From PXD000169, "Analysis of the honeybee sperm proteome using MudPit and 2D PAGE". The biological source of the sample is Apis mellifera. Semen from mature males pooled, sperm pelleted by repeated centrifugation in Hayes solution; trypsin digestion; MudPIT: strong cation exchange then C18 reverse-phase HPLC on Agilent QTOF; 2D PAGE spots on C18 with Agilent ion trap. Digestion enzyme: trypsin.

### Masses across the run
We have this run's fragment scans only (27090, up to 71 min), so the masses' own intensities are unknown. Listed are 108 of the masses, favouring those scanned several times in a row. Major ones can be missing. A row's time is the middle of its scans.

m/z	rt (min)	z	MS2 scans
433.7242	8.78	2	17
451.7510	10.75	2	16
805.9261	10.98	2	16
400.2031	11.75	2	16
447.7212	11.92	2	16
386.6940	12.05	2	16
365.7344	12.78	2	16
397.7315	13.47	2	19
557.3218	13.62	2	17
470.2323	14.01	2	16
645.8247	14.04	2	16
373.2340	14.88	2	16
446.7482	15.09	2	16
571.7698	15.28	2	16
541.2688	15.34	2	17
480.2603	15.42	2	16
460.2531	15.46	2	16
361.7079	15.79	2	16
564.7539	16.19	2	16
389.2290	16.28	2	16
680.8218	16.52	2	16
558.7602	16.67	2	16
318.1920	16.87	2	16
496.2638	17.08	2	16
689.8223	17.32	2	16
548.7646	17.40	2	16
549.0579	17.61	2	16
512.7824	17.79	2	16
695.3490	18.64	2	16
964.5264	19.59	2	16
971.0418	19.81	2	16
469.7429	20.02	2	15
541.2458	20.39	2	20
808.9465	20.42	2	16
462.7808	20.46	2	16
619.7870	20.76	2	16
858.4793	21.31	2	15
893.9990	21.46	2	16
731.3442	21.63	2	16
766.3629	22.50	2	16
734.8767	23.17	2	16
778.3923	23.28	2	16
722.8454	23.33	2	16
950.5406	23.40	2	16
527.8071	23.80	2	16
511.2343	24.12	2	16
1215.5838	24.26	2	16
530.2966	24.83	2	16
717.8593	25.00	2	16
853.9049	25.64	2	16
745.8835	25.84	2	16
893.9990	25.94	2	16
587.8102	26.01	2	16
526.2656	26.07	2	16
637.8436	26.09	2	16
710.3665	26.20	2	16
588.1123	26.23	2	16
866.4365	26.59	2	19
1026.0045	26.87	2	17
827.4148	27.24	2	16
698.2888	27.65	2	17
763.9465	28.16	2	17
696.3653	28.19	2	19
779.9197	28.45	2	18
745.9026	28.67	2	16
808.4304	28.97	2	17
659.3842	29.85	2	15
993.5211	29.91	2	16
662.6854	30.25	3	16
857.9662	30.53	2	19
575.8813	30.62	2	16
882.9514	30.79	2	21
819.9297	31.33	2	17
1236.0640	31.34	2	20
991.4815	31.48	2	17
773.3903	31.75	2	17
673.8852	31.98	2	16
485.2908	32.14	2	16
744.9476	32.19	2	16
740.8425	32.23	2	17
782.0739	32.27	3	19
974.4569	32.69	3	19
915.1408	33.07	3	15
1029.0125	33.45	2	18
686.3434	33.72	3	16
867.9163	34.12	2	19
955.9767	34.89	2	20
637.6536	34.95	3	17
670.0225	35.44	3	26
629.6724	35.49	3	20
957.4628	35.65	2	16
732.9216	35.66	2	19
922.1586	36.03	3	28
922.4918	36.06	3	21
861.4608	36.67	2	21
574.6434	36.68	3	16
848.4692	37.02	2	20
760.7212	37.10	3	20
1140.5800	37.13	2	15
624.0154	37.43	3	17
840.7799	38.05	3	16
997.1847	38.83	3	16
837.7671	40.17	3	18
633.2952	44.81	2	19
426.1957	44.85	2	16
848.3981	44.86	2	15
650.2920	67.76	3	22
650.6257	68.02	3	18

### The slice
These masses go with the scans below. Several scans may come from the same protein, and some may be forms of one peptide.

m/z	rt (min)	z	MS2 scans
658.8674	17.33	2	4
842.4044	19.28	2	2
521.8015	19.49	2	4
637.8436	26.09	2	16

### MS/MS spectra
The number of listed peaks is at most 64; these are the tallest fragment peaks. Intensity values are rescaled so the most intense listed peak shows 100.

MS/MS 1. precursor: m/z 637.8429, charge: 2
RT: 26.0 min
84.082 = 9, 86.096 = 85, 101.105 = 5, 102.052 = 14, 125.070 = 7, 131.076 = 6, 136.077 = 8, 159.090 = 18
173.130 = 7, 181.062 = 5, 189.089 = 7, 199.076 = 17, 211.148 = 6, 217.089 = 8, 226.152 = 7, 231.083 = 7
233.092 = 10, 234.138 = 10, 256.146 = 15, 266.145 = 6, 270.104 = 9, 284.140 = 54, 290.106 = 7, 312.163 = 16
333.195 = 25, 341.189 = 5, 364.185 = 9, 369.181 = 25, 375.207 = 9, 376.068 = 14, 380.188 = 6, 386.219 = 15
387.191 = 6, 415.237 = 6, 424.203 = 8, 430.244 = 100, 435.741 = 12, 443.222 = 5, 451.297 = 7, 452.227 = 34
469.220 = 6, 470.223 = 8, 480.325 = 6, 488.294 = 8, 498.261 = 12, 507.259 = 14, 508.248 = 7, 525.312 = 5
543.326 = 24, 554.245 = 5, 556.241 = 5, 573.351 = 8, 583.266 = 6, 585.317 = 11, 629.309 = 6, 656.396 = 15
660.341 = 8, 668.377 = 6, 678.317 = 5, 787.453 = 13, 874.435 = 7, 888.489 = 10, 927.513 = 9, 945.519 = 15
Call: ESLGTMLLPWK (secure, 99%)
Explained peaks: y(3) 430.244; L/I immonium 86.096; PW internal 284.140; y(2) 333.195; b(4)-18 369.181; y(4) 543.326; W immonium 159.090; b(2)-18 199.076; b(3)-18 312.163; y(8) 945.519; PW-28 internal 256.146; y(5) 656.396; a(1) 102.052; y(6) 787.453; y(7)-18^2+ 435.741; TM internal 233.092; y(7) 888.489; K-17 immonium 84.082; y(8)-18 927.513; b(5)-18 470.223; b(2) 217.089; a(2) 189.089; LP internal 211.148; p-17^2+ 629.309; b(4) 387.191; K immonium 101.105; y(4)-18 525.312

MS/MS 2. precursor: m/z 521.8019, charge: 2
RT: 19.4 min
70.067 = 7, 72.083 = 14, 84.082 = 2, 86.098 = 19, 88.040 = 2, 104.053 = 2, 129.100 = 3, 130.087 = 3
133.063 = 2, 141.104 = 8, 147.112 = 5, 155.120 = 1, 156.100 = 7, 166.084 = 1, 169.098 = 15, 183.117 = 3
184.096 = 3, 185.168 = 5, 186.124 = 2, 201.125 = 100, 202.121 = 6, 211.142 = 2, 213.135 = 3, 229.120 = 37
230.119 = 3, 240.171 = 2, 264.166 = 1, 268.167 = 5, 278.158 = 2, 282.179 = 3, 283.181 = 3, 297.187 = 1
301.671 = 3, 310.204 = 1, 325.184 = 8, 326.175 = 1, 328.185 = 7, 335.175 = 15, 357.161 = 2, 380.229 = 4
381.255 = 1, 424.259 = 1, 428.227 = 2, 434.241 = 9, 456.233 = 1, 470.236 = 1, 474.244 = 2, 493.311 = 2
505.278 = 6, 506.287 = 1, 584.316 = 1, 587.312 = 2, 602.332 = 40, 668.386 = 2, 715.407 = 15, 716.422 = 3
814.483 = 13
Call: DIVLPAVGMK (secure, 99%)
Explained peaks: a(2) 201.125; y(6) 602.332; b(2) 229.120; L/I immonium 86.098; y(3) 335.175; PA internal 169.098; y(7) 715.407; y(8) 814.483; y(4) 434.241; PAVG internal 325.184; PA-28 internal 141.104; b(3) 328.185; P immonium 70.067; y(5) 505.278; y(1) 147.112; PAV internal 268.167; y(7) iso1 716.422; y(1)-18 129.100; y(6)^2+ 301.671; LPA internal 282.179; y(1)-17 130.087; b(2) iso1 230.119; LP internal 211.142; K-17 immonium 84.082; y(2) 278.158; a(1) 88.040; M immonium 104.053; VLPA internal 381.255; y(5) iso1 506.287; PAVGM internal 456.233

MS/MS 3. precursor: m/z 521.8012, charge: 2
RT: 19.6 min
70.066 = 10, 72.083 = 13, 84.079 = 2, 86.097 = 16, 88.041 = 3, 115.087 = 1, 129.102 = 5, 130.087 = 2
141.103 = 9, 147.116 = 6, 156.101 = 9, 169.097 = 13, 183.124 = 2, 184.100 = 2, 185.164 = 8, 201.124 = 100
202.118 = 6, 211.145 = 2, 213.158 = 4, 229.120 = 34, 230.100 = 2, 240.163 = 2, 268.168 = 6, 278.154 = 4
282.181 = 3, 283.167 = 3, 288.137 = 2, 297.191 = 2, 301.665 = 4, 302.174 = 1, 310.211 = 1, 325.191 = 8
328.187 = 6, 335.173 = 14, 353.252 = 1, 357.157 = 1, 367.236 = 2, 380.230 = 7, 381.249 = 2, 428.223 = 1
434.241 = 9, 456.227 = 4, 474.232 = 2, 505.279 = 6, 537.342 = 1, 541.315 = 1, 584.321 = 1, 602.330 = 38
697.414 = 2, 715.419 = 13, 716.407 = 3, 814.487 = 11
The same precursor as scan 2 and at about the same time. The peaks in common include that scan's y(2), y(3), y(4), y(5), y(6), y(6)^2+, y(7) and y(8).
Call: DIVLPAVGMK (secure, 99%)
Explained peaks: a(2) 201.124; y(6) 602.330; b(2) 229.120; L/I immonium 86.097; y(3) 335.173; V immonium 72.083; PA internal 169.097; y(7) 715.419; y(8) 814.487; P immonium 70.066; PA-28 internal 141.103; y(4) 434.241; PAVG internal 325.191; IV-28 internal 185.164; b(3) 328.187; y(1) 147.116; y(5) 505.279; PAV internal 268.168; y(1)-18 129.102; y(2) 278.154; y(6)^2+ 301.665; IV internal 213.158; PAVGM internal 456.227; a(1) 88.041; LPA internal 282.181; LP internal 211.145; VLPA internal 381.249; VGM internal 288.137; y(1)-17 130.087; K-17 immonium 84.079; VLP internal 310.211

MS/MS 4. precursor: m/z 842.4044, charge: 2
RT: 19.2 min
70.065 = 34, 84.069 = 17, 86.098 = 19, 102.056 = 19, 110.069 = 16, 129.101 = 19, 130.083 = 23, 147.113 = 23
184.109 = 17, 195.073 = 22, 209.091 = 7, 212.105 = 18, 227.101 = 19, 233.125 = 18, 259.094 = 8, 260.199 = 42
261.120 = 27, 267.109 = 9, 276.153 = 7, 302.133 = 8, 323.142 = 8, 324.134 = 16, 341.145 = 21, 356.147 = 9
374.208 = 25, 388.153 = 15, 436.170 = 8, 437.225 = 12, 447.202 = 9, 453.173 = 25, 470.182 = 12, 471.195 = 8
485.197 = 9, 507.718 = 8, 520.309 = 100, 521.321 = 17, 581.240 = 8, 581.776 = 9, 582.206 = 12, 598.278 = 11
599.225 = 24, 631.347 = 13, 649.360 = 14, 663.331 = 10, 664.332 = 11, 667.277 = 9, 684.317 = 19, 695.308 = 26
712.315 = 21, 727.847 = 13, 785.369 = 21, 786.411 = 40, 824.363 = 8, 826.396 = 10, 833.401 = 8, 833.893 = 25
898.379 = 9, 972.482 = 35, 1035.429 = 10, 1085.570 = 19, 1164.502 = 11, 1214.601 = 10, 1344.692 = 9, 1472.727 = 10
Call: NPEEELWHEPYLK (secure, 99%)
Explained peaks: y(4) 520.309; y(2) 260.199; y(6) 786.411; y(7) 972.482; P immonium 70.065; PY internal 261.120; b(6)-17 695.308; PYL internal 374.208; p-17^2+ 833.893; b(4)-17 453.173; b(5) 599.225; y(1)-17 130.083; y(1) 147.113; b(2)-17 195.073; b(3) 341.145; b(6) 712.315; y(12)^2+ 785.369; E immonium 102.056; y(8) 1085.570; y(1)-18 129.101; a(6) 684.317; PE internal 227.101; L/I immonium 86.098; PY-28 internal 233.125; b(2) 212.105; a(2) 184.109; y(4) iso1 521.321; H immonium 110.069; y(5) 649.360; y(11)-18^2+ 727.847; y(5)-18 631.347; b(5)-17 582.206; LWH internal 437.225; b(4) 470.182; b(9) 1164.502; PEEEL internal 598.278; y(10)-18^2+ 663.331; b(8) 1035.429; y(9) 1214.601; y(11) 1472.727; PEE internal 356.147; b(7) 898.379; HE internal 267.109; b(3)-18 323.142; EE internal 259.094; p-18^2+ 833.401; b(5)-18 581.240; PE-18 internal 209.091

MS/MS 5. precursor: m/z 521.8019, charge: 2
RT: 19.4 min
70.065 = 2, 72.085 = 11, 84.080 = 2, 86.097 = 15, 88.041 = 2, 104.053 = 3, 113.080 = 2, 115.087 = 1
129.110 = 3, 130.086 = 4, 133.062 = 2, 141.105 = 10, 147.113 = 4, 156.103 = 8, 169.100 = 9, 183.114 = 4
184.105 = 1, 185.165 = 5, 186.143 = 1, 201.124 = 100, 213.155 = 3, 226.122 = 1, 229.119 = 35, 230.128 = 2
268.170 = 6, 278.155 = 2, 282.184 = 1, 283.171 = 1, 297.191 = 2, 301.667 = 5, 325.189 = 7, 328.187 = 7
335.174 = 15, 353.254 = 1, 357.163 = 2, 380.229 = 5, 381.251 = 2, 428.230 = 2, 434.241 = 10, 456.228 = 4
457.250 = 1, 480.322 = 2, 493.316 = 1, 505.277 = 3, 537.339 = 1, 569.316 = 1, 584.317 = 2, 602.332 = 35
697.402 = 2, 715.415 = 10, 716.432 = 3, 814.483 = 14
The same precursor as scan 2 and at about the same time. Recurring here: scan 2's y(2), y(3), y(4), y(5), y(6), y(6)^2+, y(7) and y(8).
Call: DIVLPAVGMK (secure, 99%)
Explained peaks: a(2) 201.124; b(2) 229.119; y(6) 602.332; L/I immonium 86.097; y(3) 335.174; y(8) 814.483; y(7) 715.415; y(4) 434.241; PA-28 internal 141.105; PA internal 169.100; b(3) 328.187; PAVG internal 325.189; IV-28 internal 185.165; y(6)^2+ 301.667; PAVGM internal 456.228; y(1)-17 130.086; y(1) 147.113; y(5) 505.277; M immonium 104.053; IV internal 213.155; VLPA internal 381.251; P immonium 70.065; y(2) 278.155; D immonium 88.041; K-17 immonium 84.080; LPA internal 282.184

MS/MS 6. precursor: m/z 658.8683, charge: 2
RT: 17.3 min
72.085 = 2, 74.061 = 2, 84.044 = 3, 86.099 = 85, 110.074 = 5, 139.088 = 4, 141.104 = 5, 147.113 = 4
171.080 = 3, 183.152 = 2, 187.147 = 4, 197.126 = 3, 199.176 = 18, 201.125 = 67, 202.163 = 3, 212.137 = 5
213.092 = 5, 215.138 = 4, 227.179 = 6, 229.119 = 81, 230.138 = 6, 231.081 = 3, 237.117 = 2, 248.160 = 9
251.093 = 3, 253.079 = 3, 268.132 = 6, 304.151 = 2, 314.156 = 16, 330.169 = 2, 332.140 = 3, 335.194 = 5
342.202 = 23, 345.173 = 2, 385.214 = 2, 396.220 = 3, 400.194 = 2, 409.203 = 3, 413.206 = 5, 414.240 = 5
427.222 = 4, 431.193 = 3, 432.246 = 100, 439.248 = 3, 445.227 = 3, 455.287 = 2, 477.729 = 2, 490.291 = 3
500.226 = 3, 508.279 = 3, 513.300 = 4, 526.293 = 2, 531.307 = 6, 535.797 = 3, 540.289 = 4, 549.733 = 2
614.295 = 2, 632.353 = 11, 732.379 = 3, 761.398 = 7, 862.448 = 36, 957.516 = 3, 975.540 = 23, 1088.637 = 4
Call: DLIITETVPSTK (secure, 99%)
Explained peaks: y(4) 432.246; L/I immonium 86.099; b(2) 229.119; a(2) 201.125; y(8) 862.448; b(3) 342.202; y(9) 975.540; y(6) 632.353; y(2) 248.160; y(7) 761.398; y(5) 531.307; LI internal 227.179; y(3) 335.194; y(4)-18 414.240; y(10) 1088.637; y(1) 147.113; ETVP internal 427.222; IT-28 internal 187.147; y(5)-18 513.300; IT internal 215.138; E-18 immonium 84.044; ITET internal 445.227; VP internal 197.126; y(9)-18 957.516; y(10)-18^2+ 535.797; TET internal 332.140; ETV internal 330.169; T immonium 74.061; TVPS internal 385.214; b(4) 455.287

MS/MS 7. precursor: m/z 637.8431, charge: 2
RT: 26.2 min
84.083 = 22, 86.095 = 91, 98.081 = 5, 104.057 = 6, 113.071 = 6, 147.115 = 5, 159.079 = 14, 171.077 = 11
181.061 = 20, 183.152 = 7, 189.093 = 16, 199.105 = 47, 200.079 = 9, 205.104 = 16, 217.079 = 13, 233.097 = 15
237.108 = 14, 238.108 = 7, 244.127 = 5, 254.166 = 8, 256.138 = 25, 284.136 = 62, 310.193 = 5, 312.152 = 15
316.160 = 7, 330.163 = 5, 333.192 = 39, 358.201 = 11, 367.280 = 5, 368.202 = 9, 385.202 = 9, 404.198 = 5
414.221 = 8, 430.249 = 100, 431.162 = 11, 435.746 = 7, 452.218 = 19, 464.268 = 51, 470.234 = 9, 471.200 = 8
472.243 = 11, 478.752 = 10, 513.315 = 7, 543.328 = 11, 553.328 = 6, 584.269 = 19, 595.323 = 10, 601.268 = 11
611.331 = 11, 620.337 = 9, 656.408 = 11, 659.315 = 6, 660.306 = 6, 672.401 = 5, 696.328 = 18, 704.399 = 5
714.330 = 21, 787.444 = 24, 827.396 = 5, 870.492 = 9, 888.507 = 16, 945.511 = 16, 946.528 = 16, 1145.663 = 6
Same precursor as scan 1 and at about the same time. Shared peaks include that scan's y(2), y(3), y(4), y(5), y(6), y(7) and y(8).
Call: ESLGTMLLPWK (secure, 99%)
Explained peaks: y(3) 430.249; L/I immonium 86.095; PW internal 284.136; y(8)-18^2+ 464.268; y(2) 333.192; y(6) 787.444; K-17 immonium 84.083; b(7)-18 714.330; TM-28 internal 205.104; y(8) 945.511; a(2) 189.093; y(7) 888.507; y(8) iso1 946.528; b(3)-18 312.152; TM internal 233.097; GT internal 159.079; b(2) 217.079; y(5) 656.408; y(4) 543.328; b(6)-18 601.268; b(5)-18 470.234; y(7)-18 870.492; y(2)-17 316.160; y(7)-18^2+ 435.746; y(10) 1145.663; b(3) 330.163; y(1) 147.115

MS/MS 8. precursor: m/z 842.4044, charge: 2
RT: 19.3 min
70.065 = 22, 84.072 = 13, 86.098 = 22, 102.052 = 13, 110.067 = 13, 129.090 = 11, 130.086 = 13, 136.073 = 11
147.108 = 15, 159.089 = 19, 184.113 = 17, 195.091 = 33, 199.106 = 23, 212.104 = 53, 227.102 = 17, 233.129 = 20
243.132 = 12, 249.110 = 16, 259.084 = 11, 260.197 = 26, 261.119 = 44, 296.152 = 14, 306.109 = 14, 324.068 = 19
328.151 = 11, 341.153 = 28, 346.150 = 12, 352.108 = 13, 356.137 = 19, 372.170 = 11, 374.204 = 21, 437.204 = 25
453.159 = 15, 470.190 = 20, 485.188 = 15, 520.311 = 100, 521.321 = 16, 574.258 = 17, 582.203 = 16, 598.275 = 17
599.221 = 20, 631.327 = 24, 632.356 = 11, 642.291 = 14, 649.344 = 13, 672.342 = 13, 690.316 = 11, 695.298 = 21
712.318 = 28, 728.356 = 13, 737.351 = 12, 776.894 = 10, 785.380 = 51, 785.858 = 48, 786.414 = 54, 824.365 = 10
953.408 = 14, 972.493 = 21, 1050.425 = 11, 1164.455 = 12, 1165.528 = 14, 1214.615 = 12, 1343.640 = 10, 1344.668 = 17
Same precursor as scan 4 and at about the same time. The peaks in common include that scan's y(1), y(2), y(4), y(5), y(6), y(7), y(9) and y(12)^2+.
Call: NPEEELWHEPYLK (secure, 99%)
Explained peaks: y(4) 520.311; y(6) 786.414; b(2) 212.104; y(12)^2+ 785.380; PY internal 261.119; b(3) 341.153; b(6) 712.318; y(2) 260.197; y(5)-18 631.327; PE-28 internal 199.106; L/I immonium 86.098; P immonium 70.065; PYL internal 374.204; y(7) 972.493; b(6)-17 695.298; b(5) 599.221; PY-28 internal 233.129; b(4) 470.190; W immonium 159.089; PEEEL internal 598.275; PE internal 227.102; a(2) 184.113; y(4) iso1 521.321; b(5)-17 582.203; PEEE internal 485.188; y(1) 147.108; b(4)-17 453.159; y(5) 649.344; E immonium 102.052; y(1)-17 130.086; y(11)-17^2+ 728.356; y(10)^2+ 672.342; y(9) 1214.615; EL internal 243.132; b(9) 1164.455; EEL internal 372.170; Y immonium 136.073; y(12)-17^2+ 776.894; y(10) 1343.640

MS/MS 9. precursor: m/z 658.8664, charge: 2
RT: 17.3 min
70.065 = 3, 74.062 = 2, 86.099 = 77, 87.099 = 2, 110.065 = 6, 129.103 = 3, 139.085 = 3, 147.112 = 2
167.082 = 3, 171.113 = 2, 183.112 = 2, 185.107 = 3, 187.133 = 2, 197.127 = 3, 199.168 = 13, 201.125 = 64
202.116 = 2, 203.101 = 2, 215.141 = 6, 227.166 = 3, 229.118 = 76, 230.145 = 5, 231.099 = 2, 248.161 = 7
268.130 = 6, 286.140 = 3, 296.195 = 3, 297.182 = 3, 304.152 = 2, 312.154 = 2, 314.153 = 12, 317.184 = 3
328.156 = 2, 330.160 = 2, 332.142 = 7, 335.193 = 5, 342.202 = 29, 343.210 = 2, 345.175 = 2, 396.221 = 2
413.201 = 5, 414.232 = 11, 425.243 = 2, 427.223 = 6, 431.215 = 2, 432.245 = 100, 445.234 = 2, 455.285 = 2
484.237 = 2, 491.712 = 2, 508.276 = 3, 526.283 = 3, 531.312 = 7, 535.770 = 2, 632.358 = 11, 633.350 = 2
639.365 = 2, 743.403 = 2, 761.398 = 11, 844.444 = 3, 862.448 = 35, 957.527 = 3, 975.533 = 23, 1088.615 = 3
The same precursor as scan 6 and at about the same time. Shared peaks include scan 6's y(3), y(4), y(5), y(6), y(7), y(8), y(9) and y(10).
Call: DLIITETVPSTK (secure, 99%)
Explained peaks: y(4) 432.245; b(2) 229.118; a(2) 201.125; y(8) 862.448; b(3) 342.202; y(9) 975.533; y(4)-18 414.232; y(6) 632.358; y(7) 761.398; y(2) 248.161; y(5) 531.312; TET internal 332.142; IT internal 215.141; PST-18 internal 268.130; ETVP internal 427.223; y(2)-18 230.145; y(3) 335.193; P immonium 70.065; y(1)-18 129.103; VP internal 197.127; y(9)-18 957.527; y(10) 1088.615; PST internal 286.140; y(8)-18 844.444; y(3)-18 317.184; y(1) 147.112; ITET internal 445.234; b(4) 455.285; TE-28 internal 203.101; TE internal 231.099; ETV-18 internal 312.154; T immonium 74.062; b(3) iso1 343.210; TETV internal 431.215; ETV internal 330.160

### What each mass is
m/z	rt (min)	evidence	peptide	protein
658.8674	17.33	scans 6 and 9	DLIITETVPSTK	Uncharacterized protein LOC107964304 (A0A7M7M462)
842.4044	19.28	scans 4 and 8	NPEEELWHEPYLK	Uncharacterized protein LOC107964304 (A0A7M7M462)
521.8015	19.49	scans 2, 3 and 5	DIVLPAVGMK	Uncharacterized protein LOC107964304 (A0A7M7M462)
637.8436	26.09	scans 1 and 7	ESLGTMLLPWK	Uncharacterized protein LOC107964304 (A0A7M7M462)

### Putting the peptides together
- Scans 1, 2, 3, 4, 5, 6, 7, 8 and 9: 4 peptides of Uncharacterized protein LOC107964304 (107964304, A0A7M7M462). These scans cover residues 32-44, 67-76 and 101-123 of its 213 residues.